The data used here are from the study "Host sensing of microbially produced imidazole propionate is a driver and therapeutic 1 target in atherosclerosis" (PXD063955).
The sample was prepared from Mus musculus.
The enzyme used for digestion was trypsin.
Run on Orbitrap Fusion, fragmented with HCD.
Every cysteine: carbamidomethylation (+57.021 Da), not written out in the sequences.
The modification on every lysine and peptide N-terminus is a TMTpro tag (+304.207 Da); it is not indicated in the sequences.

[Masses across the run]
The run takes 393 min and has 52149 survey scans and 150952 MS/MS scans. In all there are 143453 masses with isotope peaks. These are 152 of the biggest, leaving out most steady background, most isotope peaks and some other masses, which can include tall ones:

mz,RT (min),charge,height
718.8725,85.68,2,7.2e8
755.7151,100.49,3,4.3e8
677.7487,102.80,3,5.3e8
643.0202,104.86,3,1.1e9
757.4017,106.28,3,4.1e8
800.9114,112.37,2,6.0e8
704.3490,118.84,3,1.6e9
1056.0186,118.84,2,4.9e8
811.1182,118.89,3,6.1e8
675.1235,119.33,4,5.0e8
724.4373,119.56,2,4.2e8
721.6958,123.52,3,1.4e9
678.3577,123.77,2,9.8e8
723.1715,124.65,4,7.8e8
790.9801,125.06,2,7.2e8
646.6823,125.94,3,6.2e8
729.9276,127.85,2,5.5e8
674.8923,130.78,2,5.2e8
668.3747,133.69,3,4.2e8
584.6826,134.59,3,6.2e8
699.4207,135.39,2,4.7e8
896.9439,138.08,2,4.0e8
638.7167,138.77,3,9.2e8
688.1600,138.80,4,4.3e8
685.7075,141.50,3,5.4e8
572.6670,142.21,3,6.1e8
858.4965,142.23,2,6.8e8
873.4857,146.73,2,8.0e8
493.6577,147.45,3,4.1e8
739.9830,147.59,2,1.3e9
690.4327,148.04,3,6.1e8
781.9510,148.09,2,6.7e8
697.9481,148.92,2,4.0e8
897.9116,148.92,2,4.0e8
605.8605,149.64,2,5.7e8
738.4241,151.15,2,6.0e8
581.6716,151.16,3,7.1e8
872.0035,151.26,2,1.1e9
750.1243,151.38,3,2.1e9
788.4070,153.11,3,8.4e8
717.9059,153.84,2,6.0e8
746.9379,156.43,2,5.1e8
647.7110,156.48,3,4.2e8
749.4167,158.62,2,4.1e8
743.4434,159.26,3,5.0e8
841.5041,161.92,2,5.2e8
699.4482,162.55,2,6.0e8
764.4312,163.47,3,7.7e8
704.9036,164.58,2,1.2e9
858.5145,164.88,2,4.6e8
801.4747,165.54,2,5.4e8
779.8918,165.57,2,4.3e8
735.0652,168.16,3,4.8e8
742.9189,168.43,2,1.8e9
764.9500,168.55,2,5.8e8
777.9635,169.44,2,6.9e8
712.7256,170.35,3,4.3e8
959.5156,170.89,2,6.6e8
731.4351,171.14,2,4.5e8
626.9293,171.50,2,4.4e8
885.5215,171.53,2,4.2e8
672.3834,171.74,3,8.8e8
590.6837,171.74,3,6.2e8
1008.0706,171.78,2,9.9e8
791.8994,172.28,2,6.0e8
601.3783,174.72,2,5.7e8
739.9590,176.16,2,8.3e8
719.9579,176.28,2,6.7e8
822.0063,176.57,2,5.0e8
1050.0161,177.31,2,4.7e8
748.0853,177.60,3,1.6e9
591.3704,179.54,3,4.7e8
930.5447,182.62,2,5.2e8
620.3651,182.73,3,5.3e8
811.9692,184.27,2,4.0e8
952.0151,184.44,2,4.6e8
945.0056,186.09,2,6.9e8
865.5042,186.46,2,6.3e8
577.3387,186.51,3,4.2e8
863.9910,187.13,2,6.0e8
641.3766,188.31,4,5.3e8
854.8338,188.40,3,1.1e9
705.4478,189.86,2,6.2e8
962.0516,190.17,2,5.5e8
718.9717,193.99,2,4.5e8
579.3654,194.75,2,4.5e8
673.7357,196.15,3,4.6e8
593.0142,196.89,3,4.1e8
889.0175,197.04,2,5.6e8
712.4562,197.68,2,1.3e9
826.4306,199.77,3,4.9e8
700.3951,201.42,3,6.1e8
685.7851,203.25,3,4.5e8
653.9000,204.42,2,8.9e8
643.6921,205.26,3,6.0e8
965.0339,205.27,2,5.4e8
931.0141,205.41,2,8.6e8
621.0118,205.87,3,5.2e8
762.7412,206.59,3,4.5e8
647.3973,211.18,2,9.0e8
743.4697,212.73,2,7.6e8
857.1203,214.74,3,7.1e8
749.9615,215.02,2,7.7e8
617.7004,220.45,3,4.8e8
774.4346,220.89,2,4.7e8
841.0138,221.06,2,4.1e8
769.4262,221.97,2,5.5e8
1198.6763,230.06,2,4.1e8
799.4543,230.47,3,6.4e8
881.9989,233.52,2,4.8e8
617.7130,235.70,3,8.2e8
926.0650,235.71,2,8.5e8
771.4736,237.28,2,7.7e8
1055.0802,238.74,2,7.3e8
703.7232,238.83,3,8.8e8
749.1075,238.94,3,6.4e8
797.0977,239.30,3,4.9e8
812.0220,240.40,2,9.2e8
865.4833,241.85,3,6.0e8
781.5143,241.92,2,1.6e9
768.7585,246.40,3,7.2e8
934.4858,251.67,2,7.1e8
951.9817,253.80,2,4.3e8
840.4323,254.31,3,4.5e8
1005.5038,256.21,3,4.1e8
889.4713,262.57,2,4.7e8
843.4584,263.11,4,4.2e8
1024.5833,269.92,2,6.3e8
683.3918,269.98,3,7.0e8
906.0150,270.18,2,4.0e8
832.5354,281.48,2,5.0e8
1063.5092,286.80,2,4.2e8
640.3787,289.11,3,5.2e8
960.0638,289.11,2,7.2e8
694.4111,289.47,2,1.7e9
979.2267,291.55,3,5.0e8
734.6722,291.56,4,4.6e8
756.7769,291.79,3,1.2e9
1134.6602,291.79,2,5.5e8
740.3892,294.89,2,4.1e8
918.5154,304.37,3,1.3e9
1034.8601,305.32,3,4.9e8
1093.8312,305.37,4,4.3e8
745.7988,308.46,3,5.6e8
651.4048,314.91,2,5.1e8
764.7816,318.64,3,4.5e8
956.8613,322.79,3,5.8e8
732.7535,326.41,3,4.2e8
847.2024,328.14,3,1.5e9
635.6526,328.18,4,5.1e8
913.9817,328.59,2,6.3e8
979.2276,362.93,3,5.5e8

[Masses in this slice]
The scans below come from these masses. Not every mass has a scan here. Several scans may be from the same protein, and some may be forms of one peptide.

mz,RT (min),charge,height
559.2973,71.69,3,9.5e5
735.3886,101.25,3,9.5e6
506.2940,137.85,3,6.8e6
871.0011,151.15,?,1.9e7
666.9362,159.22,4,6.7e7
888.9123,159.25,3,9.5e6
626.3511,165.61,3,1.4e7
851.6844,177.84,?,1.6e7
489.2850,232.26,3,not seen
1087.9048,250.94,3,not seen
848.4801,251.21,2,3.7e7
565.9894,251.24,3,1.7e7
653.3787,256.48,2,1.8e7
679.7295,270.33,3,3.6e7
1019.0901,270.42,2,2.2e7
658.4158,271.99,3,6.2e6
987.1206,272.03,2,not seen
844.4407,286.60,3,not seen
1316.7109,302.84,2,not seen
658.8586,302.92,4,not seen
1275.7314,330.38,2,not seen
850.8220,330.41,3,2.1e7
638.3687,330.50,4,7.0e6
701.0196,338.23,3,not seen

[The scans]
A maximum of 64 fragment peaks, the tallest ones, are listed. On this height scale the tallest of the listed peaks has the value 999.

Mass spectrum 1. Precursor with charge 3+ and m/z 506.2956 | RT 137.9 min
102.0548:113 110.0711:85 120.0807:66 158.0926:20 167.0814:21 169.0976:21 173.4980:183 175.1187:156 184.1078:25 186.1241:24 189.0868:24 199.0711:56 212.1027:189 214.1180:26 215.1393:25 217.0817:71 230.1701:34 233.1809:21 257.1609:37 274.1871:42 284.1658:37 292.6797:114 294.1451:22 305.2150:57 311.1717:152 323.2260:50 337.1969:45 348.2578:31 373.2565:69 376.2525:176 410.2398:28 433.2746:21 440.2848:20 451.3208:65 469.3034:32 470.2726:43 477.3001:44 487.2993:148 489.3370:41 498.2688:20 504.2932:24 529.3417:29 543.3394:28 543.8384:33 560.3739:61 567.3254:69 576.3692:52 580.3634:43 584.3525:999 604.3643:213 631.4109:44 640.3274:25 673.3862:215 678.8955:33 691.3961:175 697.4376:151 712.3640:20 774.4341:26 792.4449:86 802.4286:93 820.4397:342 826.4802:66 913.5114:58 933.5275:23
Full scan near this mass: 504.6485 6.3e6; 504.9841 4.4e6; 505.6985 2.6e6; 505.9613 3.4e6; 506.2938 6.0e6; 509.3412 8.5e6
Plausible peptides:
1. AEVSELPNVVR [99%]
Source protein: Glycine--tRNA ligase (Gars1, Q9CZD3)
What each peak is:
102.0548 113 Imm-E
110.0711 85 unassigned
120.0807 66 unassigned
158.0926 20 y1-NH3
167.0814 21 unassigned
169.0976 21 unassigned
173.4980 183 unassigned
175.1187 156 y1
184.1078 25 int. PN-CO
186.1241 24 int. NV-CO
189.0868 24 int. SE-CO
199.0711 56 int. SE-H2O
212.1027 189 int. PN
214.1180 26 int. NV
215.1393 25 unassigned
217.0817 71 int. SE
230.1701 34 unassigned
233.1809 21 unassigned
257.1609 37 y2-NH3
274.1871 42 y2
284.1658 37 y5-NH3++
292.6797 114 y5++
294.1451 22 unassigned
305.2150 57 tag ion
311.1717 152 int. PNV
323.2260 50 unassigned
337.1969 45 unassigned
348.2578 31 a1
373.2565 69 y3
376.2525 176 b1
410.2398 28 int. PNVV
433.2746 21 unassigned
440.2848 20 unassigned
451.3208 65 unassigned
469.3034 32 unassigned
470.2726 43 y4-NH3
477.3001 44 a2
487.2993 148 y4
489.3370 41 unassigned
498.2688 20 unassigned
504.2932 24 unassigned
529.3417 29 unassigned
543.3394 28 unassigned
543.8384 33 unassigned
560.3739 61 unassigned
567.3254 69 y5-NH3
576.3692 52 a3
580.3634 43 unassigned
584.3525 999 y5
604.3643 213 b3
631.4109 44 unassigned
640.3274 25 unassigned
673.3862 215 b4-H2O
678.8955 33 unassigned
691.3961 175 b4
697.4376 151 y6
712.3640 20 unassigned
774.4341 26 unassigned
792.4449 86 a5
802.4286 93 b5-H2O
820.4397 342 b5
826.4802 66 y7
913.5114 58 y8
933.5275 23 b6

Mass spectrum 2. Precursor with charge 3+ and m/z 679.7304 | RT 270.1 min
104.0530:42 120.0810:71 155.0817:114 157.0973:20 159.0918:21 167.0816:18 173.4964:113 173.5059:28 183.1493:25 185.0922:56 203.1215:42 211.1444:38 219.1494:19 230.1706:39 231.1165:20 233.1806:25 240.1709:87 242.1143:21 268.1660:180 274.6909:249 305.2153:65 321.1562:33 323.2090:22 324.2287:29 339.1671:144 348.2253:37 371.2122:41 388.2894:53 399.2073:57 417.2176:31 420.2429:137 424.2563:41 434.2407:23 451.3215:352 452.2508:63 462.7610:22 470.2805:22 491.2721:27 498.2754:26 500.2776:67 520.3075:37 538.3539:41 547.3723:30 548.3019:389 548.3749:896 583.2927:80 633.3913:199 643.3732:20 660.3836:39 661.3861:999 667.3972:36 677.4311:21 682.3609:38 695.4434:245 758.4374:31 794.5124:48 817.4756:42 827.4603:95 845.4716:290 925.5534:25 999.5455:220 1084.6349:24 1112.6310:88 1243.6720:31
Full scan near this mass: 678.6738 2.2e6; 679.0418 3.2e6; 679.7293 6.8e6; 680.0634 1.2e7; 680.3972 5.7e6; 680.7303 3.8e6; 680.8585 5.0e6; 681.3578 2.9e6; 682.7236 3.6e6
Plausible peptides:
1. DQIPSPGLMVFPK [99%]
Source protein: Sodium/potassium-transporting ATPase subunit beta-3 (Atp1b3, P97370)
What each peak is:
104.0530 42 Imm-M
120.0810 71 Imm-F
155.0817 114 int. PG
157.0973 20 int. PS-CO
159.0918 21 unassigned
167.0816 18 int. PS-H2O
173.4964 113 unassigned
173.5059 28 unassigned
183.1493 25 int. IP-CO
185.0922 56 int. PS
203.1215 42 int. MV-CO
211.1444 38 int. IP
219.1494 19 unassigned
230.1706 39 unassigned
231.1165 20 int. MV
233.1806 25 unassigned
240.1709 87 unassigned
242.1143 21 int. SPG
268.1660 180 int. PGL
274.6909 249 y2++
305.2153 65 tag ion
321.1562 33 unassigned
323.2090 22 unassigned
324.2287 29 unassigned
339.1671 144 int. PSPG
348.2253 37 y3++
371.2122 41 unassigned
388.2894 53 unassigned
399.2073 57 int. PGLM
417.2176 31 unassigned
420.2429 137 b1
424.2563 41 unassigned
434.2407 23 unassigned
451.3215 352 y1
452.2508 63 int. PSPGL
462.7610 22 unassigned
470.2805 22 unassigned
491.2721 27 int. LMVF
498.2754 26 int. PGLMV
500.2776 67 unassigned
520.3075 37 a2
538.3539 41 unassigned
547.3723 30 unassigned
548.3019 389 b2
548.3749 896 y2
583.2927 80 int. PSPGLM
633.3913 199 a3
643.3732 20 b3-H2O
660.3836 39 unassigned
661.3861 999 b3
667.3972 36 unassigned
677.4311 21 y3-H2O
682.3609 38 unassigned
695.4434 245 y3
758.4374 31 b4
794.5124 48 y4
817.4756 42 a5
827.4603 95 b5-H2O
845.4716 290 b5
925.5534 25 y5
999.5455 220 b7
1084.6349 24 a8
1112.6310 88 b8
1243.6720 31 b9

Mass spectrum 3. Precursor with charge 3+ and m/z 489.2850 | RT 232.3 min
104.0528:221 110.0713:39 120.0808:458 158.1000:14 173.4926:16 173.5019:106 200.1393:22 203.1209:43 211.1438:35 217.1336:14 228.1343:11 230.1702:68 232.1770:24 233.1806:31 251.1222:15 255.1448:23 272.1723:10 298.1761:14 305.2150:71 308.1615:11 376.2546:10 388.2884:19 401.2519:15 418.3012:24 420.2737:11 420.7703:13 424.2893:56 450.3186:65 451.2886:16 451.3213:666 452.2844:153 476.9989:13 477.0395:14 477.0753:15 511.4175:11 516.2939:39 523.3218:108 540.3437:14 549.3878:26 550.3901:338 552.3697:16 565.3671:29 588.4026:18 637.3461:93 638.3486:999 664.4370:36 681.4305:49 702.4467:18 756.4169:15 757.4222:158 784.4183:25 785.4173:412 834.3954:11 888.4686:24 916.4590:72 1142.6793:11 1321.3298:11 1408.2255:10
Plausible peptides:
1. FADFMVK [99%]
Source protein: Glycine--tRNA ligase (Gars1, Q9CZD3)
What each peak is:
104.0528 221 Imm-M
110.0713 39 unassigned
120.0808 458 Imm-F
158.1000 14 unassigned
173.4926 16 unassigned
173.5019 106 unassigned
200.1393 22 unassigned
203.1209 43 unassigned
211.1438 35 unassigned
217.1336 14 unassigned
228.1343 11 unassigned
230.1702 68 unassigned
232.1770 24 unassigned
233.1806 31 unassigned
251.1222 15 unassigned
255.1448 23 unassigned
272.1723 10 unassigned
298.1761 14 unassigned
305.2150 71 tag ion
308.1615 11 unassigned
376.2546 10 unassigned
388.2884 19 unassigned
401.2519 15 unassigned
418.3012 24 unassigned
420.2737 11 unassigned
420.7703 13 unassigned
424.2893 56 a1
450.3186 65 unassigned
451.2886 16 unassigned
451.3213 666 y1
452.2844 153 b1
476.9989 13 unassigned
477.0395 14 unassigned
477.0753 15 unassigned
511.4175 11 unassigned
516.2939 39 unassigned
523.3218 108 b2
540.3437 14 unassigned
549.3878 26 unassigned
550.3901 338 y2
552.3697 16 unassigned
565.3671 29 unassigned
588.4026 18 unassigned
637.3461 93 unassigned
638.3486 999 b3
664.4370 36 unassigned
681.4305 49 y3
702.4467 18 unassigned
756.4169 15 unassigned
757.4222 158 a4
784.4183 25 unassigned
785.4173 412 b4
834.3954 11 unassigned
888.4686 24 a5
916.4590 72 b5
1142.6793 11 unassigned
1321.3298 11 unassigned
1408.2255 10 unassigned

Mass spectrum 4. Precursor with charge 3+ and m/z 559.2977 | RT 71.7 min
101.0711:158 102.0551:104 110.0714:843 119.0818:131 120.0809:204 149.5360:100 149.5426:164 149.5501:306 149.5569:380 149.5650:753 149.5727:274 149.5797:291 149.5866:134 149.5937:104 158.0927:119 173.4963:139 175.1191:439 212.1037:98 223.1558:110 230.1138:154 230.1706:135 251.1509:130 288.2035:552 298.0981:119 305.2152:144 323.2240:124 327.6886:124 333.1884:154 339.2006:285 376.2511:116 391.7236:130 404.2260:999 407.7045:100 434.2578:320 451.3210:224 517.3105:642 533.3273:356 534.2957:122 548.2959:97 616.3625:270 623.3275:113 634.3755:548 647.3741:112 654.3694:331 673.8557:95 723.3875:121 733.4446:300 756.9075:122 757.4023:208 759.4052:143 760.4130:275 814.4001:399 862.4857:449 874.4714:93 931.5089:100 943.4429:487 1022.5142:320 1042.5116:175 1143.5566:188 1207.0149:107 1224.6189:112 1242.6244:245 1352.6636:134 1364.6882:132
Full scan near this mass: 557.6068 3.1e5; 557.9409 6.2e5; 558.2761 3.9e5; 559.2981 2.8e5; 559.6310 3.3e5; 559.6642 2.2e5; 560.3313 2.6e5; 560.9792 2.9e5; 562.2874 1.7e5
Plausible peptides:
1. EVTVECHIAGTR [99%]
Source protein: Sodium/potassium-transporting ATPase subunit beta-3 (Atp1b3, P97370)
What each peak is:
101.0711 158 unassigned
102.0551 104 Imm-E
110.0714 843 Imm-H
119.0818 131 unassigned
120.0809 204 unassigned
149.5360 100 unassigned
149.5426 164 unassigned
149.5501 306 unassigned
149.5569 380 unassigned
149.5650 753 unassigned
149.5727 274 unassigned
149.5797 291 unassigned
149.5866 134 unassigned
149.5937 104 unassigned
158.0927 119 y1-NH3
173.4963 139 unassigned
175.1191 439 y1
212.1037 98 int. AGT-H2O
223.1558 110 int. HI-CO
230.1138 154 int. AGT
230.1706 135 unassigned
251.1509 130 int. HI
288.2035 552 unassigned
298.0981 119 int. CH
305.2152 144 tag ion
323.2240 124 unassigned
327.6886 124 y6++
333.1884 154 y3
339.2006 285 unassigned
376.2511 116 unassigned
391.7236 130 unassigned
404.2260 999 y4
407.7045 100 y7++
434.2578 320 b1
451.3210 224 unassigned
517.3105 642 y5
533.3273 356 b2
534.2957 122 unassigned
548.2959 97 unassigned
616.3625 270 b3-H2O
623.3275 113 unassigned
634.3755 548 b3
647.3741 112 unassigned
654.3694 331 y6
673.8557 95 unassigned
723.3875 121 unassigned
733.4446 300 b4
756.9075 122 unassigned
757.4023 208 unassigned
759.4052 143 unassigned
760.4130 275 unassigned
814.4001 399 y7
862.4857 449 b5
874.4714 93 unassigned
931.5089 100 unassigned
943.4429 487 y8
1022.5142 320 b6
1042.5116 175 y9
1143.5566 188 y10
1207.0149 107 unassigned
1224.6189 112 y11-H2O
1242.6244 245 y11
1352.6636 134 unassigned
1364.6882 132 unassigned

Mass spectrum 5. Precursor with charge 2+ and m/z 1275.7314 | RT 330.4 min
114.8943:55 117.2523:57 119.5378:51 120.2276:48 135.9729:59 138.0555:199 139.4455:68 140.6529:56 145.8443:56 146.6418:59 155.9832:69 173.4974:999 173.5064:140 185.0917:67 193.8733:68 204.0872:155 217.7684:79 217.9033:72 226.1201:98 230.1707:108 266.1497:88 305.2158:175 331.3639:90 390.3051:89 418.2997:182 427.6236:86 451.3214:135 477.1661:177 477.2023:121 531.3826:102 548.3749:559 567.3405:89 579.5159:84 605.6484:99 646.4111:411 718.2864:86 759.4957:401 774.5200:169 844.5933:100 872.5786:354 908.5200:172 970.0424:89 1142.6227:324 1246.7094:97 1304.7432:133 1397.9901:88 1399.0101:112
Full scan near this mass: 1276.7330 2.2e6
Plausible peptides:
1. IIDLIPDGYPQISCLPK [99%]
Source protein: Sodium/potassium-transporting ATPase subunit beta-3 (Atp1b3, P97370)
What each peak is:
114.8943 55 unassigned
117.2523 57 unassigned
119.5378 51 unassigned
120.2276 48 unassigned
135.9729 59 unassigned
138.0555 199 unassigned
139.4455 68 unassigned
140.6529 56 unassigned
145.8443 56 unassigned
146.6418 59 unassigned
155.9832 69 unassigned
173.4974 999 unassigned
173.5064 140 unassigned
185.0917 67 unassigned
193.8733 68 unassigned
204.0872 155 unassigned
217.7684 79 unassigned
217.9033 72 unassigned
226.1201 98 unassigned
230.1707 108 unassigned
266.1497 88 unassigned
305.2158 175 tag ion
331.3639 90 unassigned
390.3051 89 a1
418.2997 182 b1
427.6236 86 unassigned
451.3214 135 y1
477.1661 177 unassigned
477.2023 121 unassigned
531.3826 102 b2
548.3749 559 y2
567.3405 89 unassigned
579.5159 84 unassigned
605.6484 99 unassigned
646.4111 411 b3
718.2864 86 unassigned
759.4957 401 b4
774.5200 169 unassigned
844.5933 100 unassigned
872.5786 354 b5
908.5200 172 y5
970.0424 89 unassigned
1142.6227 324 unassigned
1246.7094 97 y8
1304.7432 133 b9
1397.9901 88 unassigned
1399.0101 112 unassigned

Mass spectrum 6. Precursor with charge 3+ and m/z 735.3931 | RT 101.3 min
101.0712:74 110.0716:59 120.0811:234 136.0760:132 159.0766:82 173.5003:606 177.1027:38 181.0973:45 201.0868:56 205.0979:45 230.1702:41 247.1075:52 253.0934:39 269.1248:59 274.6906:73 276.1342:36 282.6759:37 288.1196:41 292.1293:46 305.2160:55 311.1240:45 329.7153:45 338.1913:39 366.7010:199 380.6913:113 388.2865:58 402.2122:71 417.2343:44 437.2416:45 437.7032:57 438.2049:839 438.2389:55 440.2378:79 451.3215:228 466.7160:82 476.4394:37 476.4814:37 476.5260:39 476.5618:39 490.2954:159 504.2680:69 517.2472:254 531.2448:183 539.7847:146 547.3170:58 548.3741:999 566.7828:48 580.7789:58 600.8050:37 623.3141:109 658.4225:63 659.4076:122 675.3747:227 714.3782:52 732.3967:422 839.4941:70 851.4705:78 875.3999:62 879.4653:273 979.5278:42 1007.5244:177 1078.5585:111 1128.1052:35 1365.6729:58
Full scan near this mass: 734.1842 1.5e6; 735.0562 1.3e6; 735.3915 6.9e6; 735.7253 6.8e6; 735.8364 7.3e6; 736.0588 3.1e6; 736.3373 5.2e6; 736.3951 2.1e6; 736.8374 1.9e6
Plausible peptides:
1. GQGQGFQASAEYQPK [99%]
Source protein: Pleckstrin homology domain-containing family G member 3 (Plekhg3, Q4VAC9)
What each peak is:
101.0712 74 Imm-Q
110.0716 59 unassigned
120.0811 234 Imm-F
136.0760 132 Imm-Y
159.0766 82 int. AS
173.5003 606 unassigned
177.1027 38 int. GF-CO
181.0973 45 unassigned
201.0868 56 int. AE
205.0979 45 int. GF
230.1702 41 unassigned
247.1075 52 unassigned
253.0934 39 unassigned
269.1248 59 unassigned
274.6906 73 y2++
276.1342 36 int. FQ
282.6759 37 unassigned
288.1196 41 int. SAE
292.1293 46 int. YQ
305.2160 55 tag ion
311.1240 45 unassigned
329.7153 45 unassigned
338.1913 39 unassigned
366.7010 199 unassigned
380.6913 113 unassigned
388.2865 58 unassigned
402.2122 71 unassigned
417.2343 44 unassigned
437.2416 45 unassigned
437.7032 57 unassigned
438.2049 839 unassigned
438.2389 55 unassigned
440.2378 79 unassigned
451.3215 228 y1
466.7160 82 unassigned
476.4394 37 unassigned
476.4814 37 unassigned
476.5260 39 unassigned
476.5618 39 unassigned
490.2954 159 b2
504.2680 69 unassigned
517.2472 254 unassigned
531.2448 183 unassigned
539.7847 146 unassigned
547.3170 58 b3
548.3741 999 y2
566.7828 48 unassigned
580.7789 58 unassigned
600.8050 37 unassigned
623.3141 109 unassigned
658.4225 63 y3-H2O
659.4076 122 y3-NH3
675.3747 227 b4
714.3782 52 unassigned
732.3967 422 b5
839.4941 70 y4
851.4705 78 a6
875.3999 62 unassigned
879.4653 273 b6
979.5278 42 a7
1007.5244 177 b7
1078.5585 111 b8
1128.1052 35 unassigned
1365.6729 58 b11

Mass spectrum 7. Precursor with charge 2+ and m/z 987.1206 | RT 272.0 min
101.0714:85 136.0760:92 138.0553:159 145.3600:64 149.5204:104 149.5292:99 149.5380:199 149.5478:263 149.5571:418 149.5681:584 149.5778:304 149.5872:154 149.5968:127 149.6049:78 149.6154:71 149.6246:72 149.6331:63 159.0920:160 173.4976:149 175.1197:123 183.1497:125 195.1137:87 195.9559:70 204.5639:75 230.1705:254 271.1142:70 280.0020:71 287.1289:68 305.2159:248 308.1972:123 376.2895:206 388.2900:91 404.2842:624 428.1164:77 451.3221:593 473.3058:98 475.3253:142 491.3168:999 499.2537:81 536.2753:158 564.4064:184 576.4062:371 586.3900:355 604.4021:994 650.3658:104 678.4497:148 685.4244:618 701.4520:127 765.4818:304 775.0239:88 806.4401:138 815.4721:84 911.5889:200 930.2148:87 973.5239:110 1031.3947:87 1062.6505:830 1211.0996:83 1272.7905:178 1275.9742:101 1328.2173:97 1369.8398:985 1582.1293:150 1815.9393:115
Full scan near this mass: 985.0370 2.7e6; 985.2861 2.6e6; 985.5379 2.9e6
Plausible peptides:
1. VSLPPIPTVSNIK [99%]
Source protein: Ubiquitin-associated protein 1 (Ubap1, Q8BH48)
What each peak is:
101.0714 85 unassigned
136.0760 92 unassigned
138.0553 159 unassigned
145.3600 64 unassigned
149.5204 104 unassigned
149.5292 99 unassigned
149.5380 199 unassigned
149.5478 263 unassigned
149.5571 418 unassigned
149.5681 584 unassigned
149.5778 304 unassigned
149.5872 154 unassigned
149.5968 127 unassigned
149.6049 78 unassigned
149.6154 71 unassigned
149.6246 72 unassigned
149.6331 63 unassigned
159.0920 160 unassigned
173.4976 149 unassigned
175.1197 123 unassigned
183.1497 125 unassigned
195.1137 87 int. PP
195.9559 70 unassigned
204.5639 75 unassigned
230.1705 254 unassigned
271.1142 70 unassigned
280.0020 71 unassigned
287.1289 68 unassigned
305.2159 248 tag ion
308.1972 123 int. LPP
376.2895 206 a1
388.2900 91 unassigned
404.2842 624 b1
428.1164 77 unassigned
451.3221 593 y1
473.3058 98 b2-H2O
475.3253 142 unassigned
491.3168 999 b2
499.2537 81 int. PTVSN
536.2753 158 unassigned
564.4064 184 y2
576.4062 371 a3
586.3900 355 b3-H2O
604.4021 994 b3
650.3658 104 unassigned
678.4497 148 y3
685.4244 618 y10++
701.4520 127 b4
765.4818 304 y4
775.0239 88 unassigned
806.4401 138 unassigned
815.4721 84 unassigned
911.5889 200 b6
930.2148 87 unassigned
973.5239 110 unassigned
1031.3947 87 unassigned
1062.6505 830 y7
1211.0996 83 unassigned
1272.7905 178 y9
1275.9742 101 unassigned
1328.2173 97 unassigned
1369.8398 985 y10
1582.1293 150 unassigned
1815.9393 115 unassigned

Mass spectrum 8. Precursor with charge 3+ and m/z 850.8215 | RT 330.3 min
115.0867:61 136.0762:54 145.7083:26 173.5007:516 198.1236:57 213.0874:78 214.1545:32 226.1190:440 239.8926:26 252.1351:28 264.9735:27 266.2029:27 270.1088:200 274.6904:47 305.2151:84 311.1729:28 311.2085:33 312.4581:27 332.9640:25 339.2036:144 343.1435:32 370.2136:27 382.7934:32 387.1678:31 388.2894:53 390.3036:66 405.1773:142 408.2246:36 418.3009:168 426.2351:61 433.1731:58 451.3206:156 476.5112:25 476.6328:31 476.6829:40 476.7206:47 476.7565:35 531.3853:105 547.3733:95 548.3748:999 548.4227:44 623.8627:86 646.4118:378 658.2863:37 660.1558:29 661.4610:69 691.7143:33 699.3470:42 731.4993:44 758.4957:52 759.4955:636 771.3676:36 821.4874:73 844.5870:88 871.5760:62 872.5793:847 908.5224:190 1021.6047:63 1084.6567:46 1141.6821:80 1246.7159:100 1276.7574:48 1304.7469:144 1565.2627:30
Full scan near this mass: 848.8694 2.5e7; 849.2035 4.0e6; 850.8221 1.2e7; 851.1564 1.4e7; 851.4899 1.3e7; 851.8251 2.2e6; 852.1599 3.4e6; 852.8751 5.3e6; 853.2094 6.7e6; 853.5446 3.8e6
Same neutral mass as scan 5, at another charge and at about the same time. Shared peaks include that scan's b3, b4, b5, b9, y1, y2, y5 and y8.
Plausible peptides:
1. IIDLIPDGYPQISCLPK [99%]
Source protein: Sodium/potassium-transporting ATPase subunit beta-3 (Atp1b3, P97370)
What each peak is:
115.0867 61 unassigned
136.0762 54 Imm-Y
145.7083 26 unassigned
173.5007 516 unassigned
198.1236 57 int. PQ-CO
213.0874 78 int. PD
214.1545 32 unassigned
226.1190 440 int. PQ
239.8926 26 unassigned
252.1351 28 unassigned
264.9735 27 unassigned
266.2029 27 unassigned
270.1088 200 int. PDG
274.6904 47 y2++
305.2151 84 tag ion
311.1729 28 unassigned
311.2085 33 unassigned
312.4581 27 unassigned
332.9640 25 unassigned
339.2036 144 int. PQI
343.1435 32 unassigned
370.2136 27 unassigned
382.7934 32 unassigned
387.1678 31 unassigned
388.2894 53 unassigned
390.3036 66 a1
405.1773 142 unassigned
408.2246 36 unassigned
418.3009 168 b1
426.2351 61 int. PQIS
433.1731 58 int. PDGY
451.3206 156 y1
476.5112 25 unassigned
476.6328 31 unassigned
476.6829 40 unassigned
476.7206 47 unassigned
476.7565 35 unassigned
531.3853 105 b2
547.3733 95 unassigned
548.3748 999 y2
548.4227 44 unassigned
623.8627 86 y8++
646.4118 378 b3
658.2863 37 int. PDGYPQ
660.1558 29 unassigned
661.4610 69 y3
691.7143 33 unassigned
699.3470 42 int. PQISCL
731.4993 44 a4
758.4957 52 unassigned
759.4955 636 b4
771.3676 36 unassigned
821.4874 73 y4
844.5870 88 a5
871.5760 62 unassigned
872.5793 847 b5
908.5224 190 y5
1021.6047 63 y6
1084.6567 46 b7
1141.6821 80 b8
1246.7159 100 y8
1276.7574 48 a9
1304.7469 144 b9
1565.2627 30 unassigned

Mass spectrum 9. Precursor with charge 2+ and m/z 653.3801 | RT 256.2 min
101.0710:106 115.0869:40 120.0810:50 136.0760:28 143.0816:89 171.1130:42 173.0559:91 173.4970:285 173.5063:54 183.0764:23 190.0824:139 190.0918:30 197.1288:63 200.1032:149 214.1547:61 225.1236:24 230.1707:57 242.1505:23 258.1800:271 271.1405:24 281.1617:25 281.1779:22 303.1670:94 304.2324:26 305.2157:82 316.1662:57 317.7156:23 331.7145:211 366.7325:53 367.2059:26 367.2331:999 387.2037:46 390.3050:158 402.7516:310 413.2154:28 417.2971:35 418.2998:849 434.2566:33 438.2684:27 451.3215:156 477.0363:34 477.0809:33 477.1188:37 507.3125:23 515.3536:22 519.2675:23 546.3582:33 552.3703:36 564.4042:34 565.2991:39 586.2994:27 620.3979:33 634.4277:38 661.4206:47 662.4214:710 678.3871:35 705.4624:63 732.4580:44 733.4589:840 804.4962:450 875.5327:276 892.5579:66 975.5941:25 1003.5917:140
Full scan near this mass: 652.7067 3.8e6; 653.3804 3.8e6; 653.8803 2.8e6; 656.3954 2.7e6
Plausible peptides:
1. LPFAAAQIGN [99%]
Source protein: Glycine--tRNA ligase (Gars1, Q9CZD3)
What each peak is:
101.0710 106 Imm-Q
115.0869 40 int. AA-CO
120.0810 50 Imm-F
136.0760 28 unassigned
143.0816 89 int. AA
171.1130 42 int. IG
173.0559 91 y2-NH3
173.4970 285 unassigned
173.5063 54 unassigned
183.0764 23 unassigned
190.0824 139 y2
190.0918 30 unassigned
197.1288 63 unassigned
200.1032 149 int. AQ
214.1547 61 int. QI-CO
225.1236 24 unassigned
230.1707 57 unassigned
242.1505 23 int. QI
258.1800 271 unassigned
271.1405 24 int. AAQ
281.1617 25 unassigned
281.1779 22 unassigned
303.1670 94 y3
304.2324 26 unassigned
305.2157 82 tag ion
316.1662 57 int. PFA
317.7156 23 unassigned
331.7145 211 unassigned
366.7325 53 unassigned
367.2059 26 unassigned
367.2331 999 unassigned
387.2037 46 int. PFAA
390.3050 158 a1
402.7516 310 unassigned
413.2154 28 y4-H2O
417.2971 35 unassigned
418.2998 849 b1
434.2566 33 unassigned
438.2684 27 unassigned
451.3215 156 unassigned
477.0363 34 unassigned
477.0809 33 unassigned
477.1188 37 unassigned
507.3125 23 unassigned
515.3536 22 b2
519.2675 23 unassigned
546.3582 33 unassigned
552.3703 36 unassigned
564.4042 34 unassigned
565.2991 39 unassigned
586.2994 27 int. PFAAAQ
620.3979 33 unassigned
634.4277 38 a3
661.4206 47 unassigned
662.4214 710 b3
678.3871 35 unassigned
705.4624 63 a4
732.4580 44 unassigned
733.4589 840 b4
804.4962 450 b5
875.5327 276 b6
892.5579 66 unassigned
975.5941 25 a7
1003.5917 140 b7

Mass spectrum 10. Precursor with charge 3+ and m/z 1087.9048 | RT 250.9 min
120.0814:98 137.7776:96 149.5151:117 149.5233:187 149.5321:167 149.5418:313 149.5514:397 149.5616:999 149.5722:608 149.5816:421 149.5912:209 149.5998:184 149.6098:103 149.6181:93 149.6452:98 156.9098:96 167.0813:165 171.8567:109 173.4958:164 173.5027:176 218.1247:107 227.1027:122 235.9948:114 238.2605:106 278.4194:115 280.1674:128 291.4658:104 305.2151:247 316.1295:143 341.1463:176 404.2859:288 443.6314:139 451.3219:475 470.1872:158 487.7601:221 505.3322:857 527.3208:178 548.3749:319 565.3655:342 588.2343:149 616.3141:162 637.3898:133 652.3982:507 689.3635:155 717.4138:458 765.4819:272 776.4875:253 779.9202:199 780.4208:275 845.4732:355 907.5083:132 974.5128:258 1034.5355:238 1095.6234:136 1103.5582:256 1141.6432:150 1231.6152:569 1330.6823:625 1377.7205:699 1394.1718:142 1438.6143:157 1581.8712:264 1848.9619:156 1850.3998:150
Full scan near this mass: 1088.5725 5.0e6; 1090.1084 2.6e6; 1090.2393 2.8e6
Plausible peptides:
1. VTPDQEEQVPSISGLPEEAGELSGGK [99%]
Source protein: Pleckstrin homology domain-containing family G member 3 (Plekhg3, Q4VAC9)
What each peak is:
120.0814 98 unassigned
137.7776 96 unassigned
149.5151 117 unassigned
149.5233 187 unassigned
149.5321 167 unassigned
149.5418 313 unassigned
149.5514 397 unassigned
149.5616 999 unassigned
149.5722 608 unassigned
149.5816 421 unassigned
149.5912 209 unassigned
149.5998 184 unassigned
149.6098 103 unassigned
149.6181 93 unassigned
149.6452 98 unassigned
156.9098 96 unassigned
167.0813 165 unassigned
171.8567 109 unassigned
173.4958 164 unassigned
173.5027 176 unassigned
218.1247 107 unassigned
227.1027 122 unassigned
235.9948 114 unassigned
238.2605 106 unassigned
278.4194 115 unassigned
280.1674 128 unassigned
291.4658 104 unassigned
305.2151 247 tag ion
316.1295 143 unassigned
341.1463 176 int. PDQ
404.2859 288 b1
443.6314 139 unassigned
451.3219 475 y1
470.1872 158 int. PDQE
487.7601 221 unassigned
505.3322 857 b2
527.3208 178 unassigned
548.3749 319 unassigned
565.3655 342 y3
588.2343 149 unassigned
616.3141 162 unassigned
637.3898 133 unassigned
652.3982 507 y4
689.3635 155 y11++
717.4138 458 b4
765.4819 272 y5
776.4875 253 unassigned
779.9202 199 unassigned
780.4208 275 unassigned
845.4732 355 b5
907.5083 132 unassigned
974.5128 258 b6
1034.5355 238 unassigned
1095.6234 136 unassigned
1103.5582 256 b7
1141.6432 150 unassigned
1231.6152 569 b8
1330.6823 625 b9
1377.7205 699 y11
1394.1718 142 unassigned
1438.6143 157 unassigned
1581.8712 264 unassigned
1848.9619 156 unassigned
1850.3998 150 unassigned

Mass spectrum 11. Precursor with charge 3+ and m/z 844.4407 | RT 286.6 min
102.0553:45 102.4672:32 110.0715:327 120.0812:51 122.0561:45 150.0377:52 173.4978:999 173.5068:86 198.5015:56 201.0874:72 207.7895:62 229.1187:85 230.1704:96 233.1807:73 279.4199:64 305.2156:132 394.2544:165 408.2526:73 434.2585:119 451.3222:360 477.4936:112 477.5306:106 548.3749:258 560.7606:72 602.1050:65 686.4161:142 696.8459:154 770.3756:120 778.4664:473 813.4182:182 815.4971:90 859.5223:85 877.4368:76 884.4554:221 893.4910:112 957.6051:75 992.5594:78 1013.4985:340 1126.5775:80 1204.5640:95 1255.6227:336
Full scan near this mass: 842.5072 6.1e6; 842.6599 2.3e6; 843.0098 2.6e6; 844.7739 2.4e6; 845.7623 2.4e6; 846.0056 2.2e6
Plausible peptides:
1. EFTMAEIEHFVDPTEK [99%]
Source protein: Glycine--tRNA ligase (Gars1, Q9CZD3)
What each peak is:
102.0553 45 Imm-E
102.4672 32 unassigned
110.0715 327 Imm-H
120.0812 51 Imm-F
122.0561 45 unassigned
150.0377 52 unassigned
173.4978 999 unassigned
173.5068 86 unassigned
198.5015 56 unassigned
201.0874 72 int. AE
207.7895 62 unassigned
229.1187 85 unassigned
230.1704 96 unassigned
233.1807 73 unassigned
279.4199 64 unassigned
305.2156 132 tag ion
394.2544 165 unassigned
408.2526 73 unassigned
434.2585 119 b1
451.3222 360 y1
477.4936 112 unassigned
477.5306 106 unassigned
548.3749 258 unassigned
560.7606 72 unassigned
602.1050 65 unassigned
686.4161 142 unassigned
696.8459 154 b9++
770.3756 120 b10++
778.4664 473 y4
813.4182 182 b4
815.4971 90 unassigned
859.5223 85 unassigned
877.4368 76 b12++
884.4554 221 b5
893.4910 112 y5
957.6051 75 unassigned
992.5594 78 y6
1013.4985 340 b6
1126.5775 80 b7
1204.5640 95 unassigned
1255.6227 336 b8

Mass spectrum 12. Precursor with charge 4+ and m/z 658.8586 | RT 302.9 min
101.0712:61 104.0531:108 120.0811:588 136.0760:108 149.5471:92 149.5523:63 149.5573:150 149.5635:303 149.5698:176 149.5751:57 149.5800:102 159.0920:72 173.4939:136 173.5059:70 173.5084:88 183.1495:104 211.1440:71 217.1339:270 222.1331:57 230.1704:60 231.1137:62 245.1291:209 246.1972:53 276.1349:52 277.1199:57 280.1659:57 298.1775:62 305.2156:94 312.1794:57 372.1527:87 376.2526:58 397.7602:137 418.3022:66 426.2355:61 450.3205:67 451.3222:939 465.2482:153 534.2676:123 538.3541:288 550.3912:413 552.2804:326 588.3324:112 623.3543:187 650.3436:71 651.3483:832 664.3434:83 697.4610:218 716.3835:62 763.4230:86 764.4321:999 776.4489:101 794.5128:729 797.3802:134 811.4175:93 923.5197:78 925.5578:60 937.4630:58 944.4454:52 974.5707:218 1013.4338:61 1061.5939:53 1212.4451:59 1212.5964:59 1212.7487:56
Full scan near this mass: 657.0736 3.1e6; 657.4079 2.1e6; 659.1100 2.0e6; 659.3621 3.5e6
Plausible peptides:
1. CSVLPLSQNQEFMPFVK [99%]
Source protein: Glycine--tRNA ligase (Gars1, Q9CZD3)
What each peak is:
101.0712 61 Imm-Q
104.0531 108 Imm-M
120.0811 588 Imm-F
136.0760 108 unassigned
149.5471 92 unassigned
149.5523 63 unassigned
149.5573 150 unassigned
149.5635 303 unassigned
149.5698 176 unassigned
149.5751 57 unassigned
149.5800 102 unassigned
159.0920 72 unassigned
173.4939 136 unassigned
173.5059 70 unassigned
173.5084 88 unassigned
183.1495 104 int. LP-CO
211.1440 71 int. LP
217.1339 270 int. PF-CO
222.1331 57 unassigned
230.1704 60 unassigned
231.1137 62 unassigned
245.1291 209 int. PF
246.1972 53 unassigned
276.1349 52 unassigned
277.1199 57 int. EF
280.1659 57 int. PLS-H2O
298.1775 62 int. PLS
305.2156 94 tag ion
312.1794 57 unassigned
372.1527 87 int. NQE
376.2526 58 unassigned
397.7602 137 y4++
418.3022 66 unassigned
426.2355 61 int. PLSQ
450.3205 67 unassigned
451.3222 939 y1
465.2482 153 b1
534.2676 123 b2-H2O
538.3541 288 unassigned
550.3912 413 y2
552.2804 326 b2
588.3324 112 unassigned
623.3543 187 a3
650.3436 71 unassigned
651.3483 832 b3
664.3434 83 unassigned
697.4610 218 y3
716.3835 62 unassigned
763.4230 86 unassigned
764.4321 999 b4
776.4489 101 unassigned
794.5128 729 y4
797.3802 134 unassigned
811.4175 93 unassigned
923.5197 78 unassigned
925.5578 60 y5
937.4630 58 unassigned
944.4454 52 unassigned
974.5707 218 b6
1013.4338 61 unassigned
1061.5939 53 b7
1212.4451 59 unassigned
1212.5964 59 unassigned
1212.7487 56 unassigned

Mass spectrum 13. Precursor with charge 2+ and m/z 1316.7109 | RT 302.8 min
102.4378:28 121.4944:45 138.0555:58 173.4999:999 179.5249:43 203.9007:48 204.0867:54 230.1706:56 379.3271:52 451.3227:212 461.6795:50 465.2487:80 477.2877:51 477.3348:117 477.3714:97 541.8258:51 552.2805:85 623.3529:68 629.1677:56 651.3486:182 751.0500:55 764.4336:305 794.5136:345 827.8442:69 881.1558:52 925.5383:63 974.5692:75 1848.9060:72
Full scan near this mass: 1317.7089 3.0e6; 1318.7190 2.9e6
The same neutral mass as scan 12, at another charge and at about the same time. Recurring here: that scan's b1, b2, b3, b4, b6, y1 and y4.
Plausible peptides:
1. CSVLPLSQNQEFMPFVK [99%]
Source protein: Glycine--tRNA ligase (Gars1, Q9CZD3)
What each peak is:
102.4378 28 unassigned
121.4944 45 unassigned
138.0555 58 unassigned
173.4999 999 unassigned
179.5249 43 unassigned
203.9007 48 unassigned
204.0867 54 unassigned
230.1706 56 unassigned
379.3271 52 unassigned
451.3227 212 y1
461.6795 50 unassigned
465.2487 80 b1
477.2877 51 unassigned
477.3348 117 unassigned
477.3714 97 unassigned
541.8258 51 unassigned
552.2805 85 b2
623.3529 68 a3
629.1677 56 unassigned
651.3486 182 b3
751.0500 55 unassigned
764.4336 305 b4
794.5136 345 y4
827.8442 69 unassigned
881.1558 52 unassigned
925.5383 63 unassigned
974.5692 75 b6
1848.9060 72 unassigned

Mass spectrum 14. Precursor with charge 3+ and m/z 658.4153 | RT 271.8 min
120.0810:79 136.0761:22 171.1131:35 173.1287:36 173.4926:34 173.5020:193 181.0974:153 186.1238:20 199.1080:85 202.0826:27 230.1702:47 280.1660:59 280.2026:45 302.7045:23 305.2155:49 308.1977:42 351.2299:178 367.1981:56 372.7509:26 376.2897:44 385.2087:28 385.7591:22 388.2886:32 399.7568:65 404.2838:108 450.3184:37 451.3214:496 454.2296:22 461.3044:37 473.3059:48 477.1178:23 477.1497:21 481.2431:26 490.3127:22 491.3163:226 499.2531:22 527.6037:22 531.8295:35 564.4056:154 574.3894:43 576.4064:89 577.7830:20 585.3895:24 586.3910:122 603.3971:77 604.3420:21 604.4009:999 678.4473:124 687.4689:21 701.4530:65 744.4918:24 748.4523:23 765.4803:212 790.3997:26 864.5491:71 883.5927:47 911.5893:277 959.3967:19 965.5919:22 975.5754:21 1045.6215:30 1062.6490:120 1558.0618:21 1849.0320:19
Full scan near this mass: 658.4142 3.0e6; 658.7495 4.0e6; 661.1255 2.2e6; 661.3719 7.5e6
Same neutral mass as scan 7, in a different charge state and at about the same time. Recurring here: scan 7's b3, b4, b6, y1, y2, y3, y4 and y7.
Plausible peptides:
1. VSLPPIPTVSNIK [99%]
Source protein: Ubiquitin-associated protein 1 (Ubap1, Q8BH48)
What each peak is:
120.0810 79 unassigned
136.0761 22 unassigned
171.1131 35 int. PT-CO
173.1287 36 unassigned
173.4926 34 unassigned
173.5020 193 unassigned
181.0974 153 int. PT-H2O
186.1238 20 unassigned
199.1080 85 int. PT
202.0826 27 int. SN
230.1702 47 unassigned
280.1660 59 unassigned
280.2026 45 unassigned
302.7045 23 unassigned
305.2155 49 tag ion
308.1977 42 int. LPP
351.2299 178 unassigned
367.1981 56 unassigned
372.7509 26 unassigned
376.2897 44 a1
385.2087 28 int. PTVS
385.7591 22 unassigned
388.2886 32 unassigned
399.7568 65 unassigned
404.2838 108 b1
450.3184 37 unassigned
451.3214 496 y1
454.2296 22 unassigned
461.3044 37 unassigned
473.3059 48 b2-H2O
477.1178 23 unassigned
477.1497 21 unassigned
481.2431 26 unassigned
490.3127 22 unassigned
491.3163 226 b2
499.2531 22 int. PTVSN
527.6037 22 unassigned
531.8295 35 y7++
564.4056 154 y2
574.3894 43 unassigned
576.4064 89 a3
577.7830 20 unassigned
585.3895 24 unassigned
586.3910 122 b3-H2O
603.3971 77 unassigned
604.3420 21 unassigned
604.4009 999 b3
678.4473 124 y3
687.4689 21 unassigned
701.4530 65 b4
744.4918 24 unassigned
748.4523 23 y4-NH3
765.4803 212 y4
790.3997 26 unassigned
864.5491 71 y5
883.5927 47 a6
911.5893 277 b6
959.3967 19 unassigned
965.5919 22 y6
975.5754 21 unassigned
1045.6215 30 y7-NH3
1062.6490 120 y7
1558.0618 21 unassigned
1849.0320 19 unassigned

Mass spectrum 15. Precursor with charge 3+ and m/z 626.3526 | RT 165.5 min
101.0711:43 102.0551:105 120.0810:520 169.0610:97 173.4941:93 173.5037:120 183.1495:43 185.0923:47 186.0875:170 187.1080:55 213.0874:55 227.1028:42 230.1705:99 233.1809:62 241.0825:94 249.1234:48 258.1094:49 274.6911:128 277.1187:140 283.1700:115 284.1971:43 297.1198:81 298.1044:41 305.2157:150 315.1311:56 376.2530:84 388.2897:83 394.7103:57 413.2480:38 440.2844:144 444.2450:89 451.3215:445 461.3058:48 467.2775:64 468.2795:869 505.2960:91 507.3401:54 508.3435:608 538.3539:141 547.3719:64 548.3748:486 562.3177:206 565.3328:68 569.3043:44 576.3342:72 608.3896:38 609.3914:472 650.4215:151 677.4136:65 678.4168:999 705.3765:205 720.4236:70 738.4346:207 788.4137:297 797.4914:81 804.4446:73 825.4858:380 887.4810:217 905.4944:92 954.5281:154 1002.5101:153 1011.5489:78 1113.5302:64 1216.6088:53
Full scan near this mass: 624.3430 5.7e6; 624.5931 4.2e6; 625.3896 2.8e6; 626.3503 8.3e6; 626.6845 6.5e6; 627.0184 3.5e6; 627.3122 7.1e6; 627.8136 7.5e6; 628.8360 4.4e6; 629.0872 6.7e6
Plausible peptides:
1. YPLFEGQETGK [90%]
Source protein: Glycine--tRNA ligase (Gars1, Q9CZD3)
What each peak is:
101.0711 43 Imm-Q
102.0551 105 Imm-E
120.0810 520 Imm-F
169.0610 97 unassigned
173.4941 93 unassigned
173.5037 120 unassigned
183.1495 43 unassigned
185.0923 47 unassigned
186.0875 170 int. GQ
187.1080 55 unassigned
213.0874 55 unassigned
227.1028 42 unassigned
230.1705 99 unassigned
233.1809 62 unassigned
241.0825 94 unassigned
249.1234 48 int. FE-CO
258.1094 49 int. QE
274.6911 128 unassigned
277.1187 140 int. FE
283.1700 115 unassigned
284.1971 43 unassigned
297.1198 81 int. EGQ-H2O
298.1044 41 unassigned
305.2157 150 tag ion
315.1311 56 int. EGQ
376.2530 84 unassigned
388.2897 83 unassigned
394.7103 57 unassigned
413.2480 38 unassigned
440.2844 144 a1
444.2450 89 unassigned
451.3215 445 y1
461.3058 48 unassigned
467.2775 64 unassigned
468.2795 869 b1
505.2960 91 unassigned
507.3401 54 unassigned
508.3435 608 y2
538.3539 141 unassigned
547.3719 64 unassigned
548.3748 486 unassigned
562.3177 206 unassigned
565.3328 68 b2
569.3043 44 unassigned
576.3342 72 unassigned
608.3896 38 unassigned
609.3914 472 y3
650.4215 151 a3
677.4136 65 unassigned
678.4168 999 b3
705.3765 205 unassigned
720.4236 70 y4-H2O
738.4346 207 y4
788.4137 297 unassigned
797.4914 81 a4
804.4446 73 unassigned
825.4858 380 b4
887.4810 217 unassigned
905.4944 92 unassigned
954.5281 154 b5
1002.5101 153 unassigned
1011.5489 78 b6
1113.5302 64 unassigned
1216.6088 53 unassigned

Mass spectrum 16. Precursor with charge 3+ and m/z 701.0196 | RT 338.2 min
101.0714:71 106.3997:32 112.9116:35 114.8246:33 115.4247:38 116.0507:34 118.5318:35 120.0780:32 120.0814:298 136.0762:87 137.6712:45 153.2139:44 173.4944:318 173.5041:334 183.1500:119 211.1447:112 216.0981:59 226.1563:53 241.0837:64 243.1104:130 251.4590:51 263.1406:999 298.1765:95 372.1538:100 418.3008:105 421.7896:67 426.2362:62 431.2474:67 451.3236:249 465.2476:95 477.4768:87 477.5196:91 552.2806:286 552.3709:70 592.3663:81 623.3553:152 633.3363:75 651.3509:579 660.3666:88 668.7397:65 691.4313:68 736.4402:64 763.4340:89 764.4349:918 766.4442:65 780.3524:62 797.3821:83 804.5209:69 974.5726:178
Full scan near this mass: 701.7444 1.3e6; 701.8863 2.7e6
Against scan 12, the neutral mass is about 531.37 Da lighter. Shared peaks include that scan's b1, b2, b3, b4 and b6. Shifted by that mass: that scan's y4 to 263.1406 (y2 here).
Plausible peptides:
1. CSVLPLSQNQEFMPF [90%]
Source protein: Glycine--tRNA ligase (Gars1, Q9CZD3)
What each peak is:
101.0714 71 Imm-Q
106.3997 32 unassigned
112.9116 35 unassigned
114.8246 33 unassigned
115.4247 38 unassigned
116.0507 34 unassigned
118.5318 35 unassigned
120.0780 32 unassigned
120.0814 298 Imm-F
136.0762 87 unassigned
137.6712 45 unassigned
153.2139 44 unassigned
173.4944 318 unassigned
173.5041 334 unassigned
183.1500 119 int. LP-CO
211.1447 112 int. LP
216.0981 59 int. SQ
226.1563 53 unassigned
241.0837 64 unassigned
243.1104 130 int. QN
251.4590 51 unassigned
263.1406 999 y2
298.1765 95 int. PLS
372.1538 100 int. NQE
418.3008 105 unassigned
421.7896 67 unassigned
426.2362 62 int. PLSQ
431.2474 67 unassigned
451.3236 249 unassigned
465.2476 95 b1
477.4768 87 unassigned
477.5196 91 unassigned
552.2806 286 b2
552.3709 70 unassigned
592.3663 81 unassigned
623.3553 152 a3
633.3363 75 b3-H2O
651.3509 579 b3
660.3666 88 unassigned
668.7397 65 unassigned
691.4313 68 unassigned
736.4402 64 a4
763.4340 89 unassigned
764.4349 918 b4
766.4442 65 unassigned
780.3524 62 unassigned
797.3821 83 unassigned
804.5209 69 unassigned
974.5726 178 b6

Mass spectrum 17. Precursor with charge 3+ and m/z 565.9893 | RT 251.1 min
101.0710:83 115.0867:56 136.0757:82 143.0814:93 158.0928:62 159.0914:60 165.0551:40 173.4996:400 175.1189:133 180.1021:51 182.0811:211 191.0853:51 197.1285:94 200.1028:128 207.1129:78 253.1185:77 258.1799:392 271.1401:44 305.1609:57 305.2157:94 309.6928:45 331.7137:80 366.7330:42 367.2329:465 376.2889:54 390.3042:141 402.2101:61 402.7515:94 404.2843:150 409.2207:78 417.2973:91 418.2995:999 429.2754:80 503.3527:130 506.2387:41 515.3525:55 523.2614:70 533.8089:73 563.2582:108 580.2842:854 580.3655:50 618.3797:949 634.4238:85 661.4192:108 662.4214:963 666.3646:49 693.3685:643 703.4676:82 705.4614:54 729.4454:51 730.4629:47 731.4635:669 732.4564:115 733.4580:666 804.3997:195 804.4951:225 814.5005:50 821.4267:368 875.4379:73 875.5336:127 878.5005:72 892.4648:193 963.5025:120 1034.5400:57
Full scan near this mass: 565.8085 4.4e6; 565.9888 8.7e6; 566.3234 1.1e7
Against scan 9, this peptide measures about 390.20 Da heavier. The peaks in common include scan 9's b1, b2, b3, b4, b5 and b6. Shifted by that mass: scan 9's y2 to 580.2842 (y5 here), y3 to 693.3685 (y6 here).
Plausible peptides:
1. LPFAAAQIGNSFR [99%]
Source protein: Glycine--tRNA ligase (Gars1, Q9CZD3)
What each peak is:
101.0710 83 Imm-Q
115.0867 56 int. AA-CO
136.0757 82 unassigned
143.0814 93 int. AA
158.0928 62 y1-NH3
159.0914 60 unassigned
165.0551 40 unassigned
173.4996 400 unassigned
175.1189 133 y1
180.1021 51 unassigned
182.0811 211 unassigned
191.0853 51 unassigned
197.1285 94 unassigned
200.1028 128 int. AQ
207.1129 78 unassigned
253.1185 77 unassigned
258.1799 392 unassigned
271.1401 44 int. AAQ
305.1609 57 y2-NH3
305.2157 94 tag ion
309.6928 45 unassigned
331.7137 80 unassigned
366.7330 42 unassigned
367.2329 465 unassigned
376.2889 54 unassigned
390.3042 141 a1
402.2101 61 y7-H2O++
402.7515 94 unassigned
404.2843 150 unassigned
409.2207 78 y3
417.2973 91 unassigned
418.2995 999 b1
429.2754 80 unassigned
503.3527 130 unassigned
506.2387 41 y4-NH3
515.3525 55 b2
523.2614 70 y4
533.8089 73 unassigned
563.2582 108 y5-NH3
580.2842 854 y5
580.3655 50 unassigned
618.3797 949 unassigned
634.4238 85 a3
661.4192 108 unassigned
662.4214 963 b3
666.3646 49 unassigned
693.3685 643 y6
703.4676 82 unassigned
705.4614 54 a4
729.4454 51 unassigned
730.4629 47 unassigned
731.4635 669 unassigned
732.4564 115 unassigned
733.4580 666 b4
804.3997 195 y7-NH3
804.4951 225 b5
814.5005 50 unassigned
821.4267 368 y7
875.4379 73 y8-NH3
875.5336 127 b6
878.5005 72 unassigned
892.4648 193 y8
963.5025 120 y9
1034.5400 57 y10

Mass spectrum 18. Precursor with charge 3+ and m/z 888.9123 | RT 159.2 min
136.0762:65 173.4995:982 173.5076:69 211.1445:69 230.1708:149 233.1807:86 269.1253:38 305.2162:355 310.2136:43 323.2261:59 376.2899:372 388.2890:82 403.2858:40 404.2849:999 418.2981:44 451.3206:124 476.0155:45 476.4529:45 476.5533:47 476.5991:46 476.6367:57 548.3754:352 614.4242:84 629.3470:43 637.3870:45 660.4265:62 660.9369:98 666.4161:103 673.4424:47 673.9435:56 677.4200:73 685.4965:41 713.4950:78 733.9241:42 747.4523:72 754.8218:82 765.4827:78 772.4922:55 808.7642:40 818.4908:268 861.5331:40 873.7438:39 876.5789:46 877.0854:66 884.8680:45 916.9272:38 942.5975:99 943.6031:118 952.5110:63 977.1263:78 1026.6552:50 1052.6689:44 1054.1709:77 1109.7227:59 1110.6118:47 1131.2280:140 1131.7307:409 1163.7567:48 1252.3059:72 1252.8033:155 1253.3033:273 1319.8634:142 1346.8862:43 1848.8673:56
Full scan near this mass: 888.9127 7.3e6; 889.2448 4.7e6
Plausible peptides:
1. VPLVAEKPLKEPK [99%]
Source protein: Glycine--tRNA ligase (Gars1, Q9CZD3)
What each peak is:
136.0762 65 unassigned
173.4995 982 unassigned
173.5076 69 unassigned
211.1445 69 unassigned
230.1708 149 unassigned
233.1807 86 unassigned
269.1253 38 unassigned
305.2162 355 tag ion
310.2136 43 int. PLV
323.2261 59 unassigned
376.2899 372 a1
388.2890 82 unassigned
403.2858 40 unassigned
404.2849 999 b1
418.2981 44 unassigned
451.3206 124 y1
476.0155 45 unassigned
476.4529 45 unassigned
476.5533 47 unassigned
476.5991 46 unassigned
476.6367 57 unassigned
548.3754 352 y2
614.4242 84 b3
629.3470 43 unassigned
637.3870 45 unassigned
660.4265 62 y6++
660.9369 98 unassigned
666.4161 103 unassigned
673.4424 47 b7++
673.9435 56 b7++ isotope
677.4200 73 y3
685.4965 41 a4
713.4950 78 b4
733.9241 42 unassigned
747.4523 72 unassigned
754.8218 82 unassigned
765.4827 78 unassigned
772.4922 55 int. EKPL
808.7642 40 unassigned
818.4908 268 unassigned
861.5331 40 unassigned
873.7438 39 unassigned
876.5789 46 y7++
877.0854 66 y7++ isotope
884.8680 45 unassigned
916.9272 38 unassigned
942.5975 99 int. PLVAEK
943.6031 118 int. PLVAEK isotope
952.5110 63 unassigned
977.1263 78 unassigned
1026.6552 50 unassigned
1052.6689 44 unassigned
1054.1709 77 unassigned
1109.7227 59 y4
1110.6118 47 unassigned
1131.2280 140 y12++
1131.7307 409 unassigned
1163.7567 48 unassigned
1252.3059 72 unassigned
1252.8033 155 unassigned
1253.3033 273 unassigned
1319.8634 142 y6
1346.8862 43 unassigned
1848.8673 56 unassigned

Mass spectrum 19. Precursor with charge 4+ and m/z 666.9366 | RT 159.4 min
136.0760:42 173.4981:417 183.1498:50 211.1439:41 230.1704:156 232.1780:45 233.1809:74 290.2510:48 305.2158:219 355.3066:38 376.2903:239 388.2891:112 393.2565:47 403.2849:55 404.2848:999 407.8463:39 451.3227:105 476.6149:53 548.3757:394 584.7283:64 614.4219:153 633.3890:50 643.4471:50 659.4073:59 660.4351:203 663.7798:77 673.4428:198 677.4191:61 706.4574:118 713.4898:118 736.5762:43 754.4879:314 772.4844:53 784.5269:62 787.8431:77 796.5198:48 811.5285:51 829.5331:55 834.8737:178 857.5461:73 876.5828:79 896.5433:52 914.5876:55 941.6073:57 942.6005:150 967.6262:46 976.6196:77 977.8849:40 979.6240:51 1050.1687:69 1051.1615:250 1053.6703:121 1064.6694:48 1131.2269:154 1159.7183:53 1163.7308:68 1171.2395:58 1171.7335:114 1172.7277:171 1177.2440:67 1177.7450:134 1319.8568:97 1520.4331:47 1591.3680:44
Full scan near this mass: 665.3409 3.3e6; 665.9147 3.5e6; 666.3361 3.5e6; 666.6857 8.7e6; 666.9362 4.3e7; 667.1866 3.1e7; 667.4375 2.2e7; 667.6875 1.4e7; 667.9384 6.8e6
Same neutral mass as scan 18, in a different charge state and at about the same time. Recurring here: that scan's b7++, y1, y2, y3, y6, y6++, y7++ and y12++.
Plausible peptides:
1. VPLVAEKPLKEPK [99%]
Source protein: Glycine--tRNA ligase (Gars1, Q9CZD3)
What each peak is:
136.0760 42 unassigned
173.4981 417 unassigned
183.1498 50 int. PL-CO
211.1439 41 int. PL
230.1704 156 unassigned
232.1780 45 unassigned
233.1809 74 unassigned
290.2510 48 unassigned
305.2158 219 tag ion
355.3066 38 unassigned
376.2903 239 a1
388.2891 112 unassigned
393.2565 47 unassigned
403.2849 55 unassigned
404.2848 999 b1
407.8463 39 unassigned
451.3227 105 y1
476.6149 53 unassigned
548.3757 394 y2
584.7283 64 y7+++
614.4219 153 b3
633.3890 50 int. AEK
643.4471 50 int. KPL
659.4073 59 y3-H2O
660.4351 203 y6++
663.7798 77 unassigned
673.4428 198 b7++
677.4191 61 y3
706.4574 118 b11+++
713.4898 118 b4
736.5762 43 unassigned
754.4879 314 y12+++
772.4844 53 unassigned
784.5269 62 b5
787.8431 77 unassigned
796.5198 48 unassigned
811.5285 51 unassigned
829.5331 55 unassigned
834.8737 178 unassigned
857.5461 73 unassigned
876.5828 79 y7++
896.5433 52 unassigned
914.5876 55 unassigned
941.6073 57 unassigned
942.6005 150 int. PLVAEK
967.6262 46 y9-H2O++
976.6196 77 y9++
977.8849 40 unassigned
979.6240 51 unassigned
1050.1687 69 b11-H2O++
1051.1615 250 unassigned
1053.6703 121 unassigned
1064.6694 48 unassigned
1131.2269 154 y12++
1159.7183 53 unassigned
1163.7308 68 unassigned
1171.2395 58 unassigned
1171.7335 114 unassigned
1172.7277 171 unassigned
1177.2440 67 unassigned
1177.7450 134 unassigned
1319.8568 97 y6
1520.4331 47 unassigned
1591.3680 44 unassigned

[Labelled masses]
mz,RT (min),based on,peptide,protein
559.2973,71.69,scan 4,EVTVECHIAGTR,Atp1b3
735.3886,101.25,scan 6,GQGQGFQASAEYQPK,Plekhg3
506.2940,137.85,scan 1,AEVSELPNVVR,Gars1
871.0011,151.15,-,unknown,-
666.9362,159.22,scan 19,VPLVAEKPLKEPK,Gars1
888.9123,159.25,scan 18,VPLVAEKPLKEPK,Gars1
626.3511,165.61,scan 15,YPLFEGQETGK,Gars1
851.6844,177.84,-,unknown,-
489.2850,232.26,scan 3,FADFMVK,Gars1
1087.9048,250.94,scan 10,VTPDQEEQVPSISGLPEEAGELSGGK,Plekhg3
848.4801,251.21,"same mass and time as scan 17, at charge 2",LPFAAAQIGNSFR,Gars1
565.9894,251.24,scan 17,LPFAAAQIGNSFR,Gars1
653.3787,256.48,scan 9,LPFAAAQIGN,Gars1
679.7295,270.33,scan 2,DQIPSPGLMVFPK,Atp1b3
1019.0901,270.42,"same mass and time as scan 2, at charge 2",DQIPSPGLMVFPK,Atp1b3
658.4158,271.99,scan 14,VSLPPIPTVSNIK,Ubap1
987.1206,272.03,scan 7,VSLPPIPTVSNIK,Ubap1
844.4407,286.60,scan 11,EFTMAEIEHFVDPTEK,Gars1
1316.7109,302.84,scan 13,CSVLPLSQNQEFMPFVK,Gars1
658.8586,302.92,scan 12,CSVLPLSQNQEFMPFVK,Gars1
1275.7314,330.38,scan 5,IIDLIPDGYPQISCLPK,Atp1b3
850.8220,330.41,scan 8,IIDLIPDGYPQISCLPK,Atp1b3
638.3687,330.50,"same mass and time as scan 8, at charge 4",IIDLIPDGYPQISCLPK,Atp1b3
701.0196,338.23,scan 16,CSVLPLSQNQEFMPF,Gars1

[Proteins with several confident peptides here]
- Scans 1, 3, 9, 11, 12, 13, 15, 16, 17, 18 and 19: 9 peptides of Glycine--tRNA ligase (Gars1, Q9CZD3). These scans cover residues 188-194, 309-321, 335-350, 468-480, 606-622, 687-697 and 713-723 of its 729 residues.
- Scans 2, 4, 5 and 8: 3 peptides of Sodium/potassium-transporting ATPase subunit beta-3 (Atp1b3, P97370). These scans cover residues 74-86, 178-194 and 244-255 of its 278 residues.
- Scans 6 and 10: 2 peptides of Pleckstrin homology domain-containing family G member 3 (Plekhg3, Q4VAC9). These scans cover residues 1072-1097 and 1297-1311 of its 1341 residues.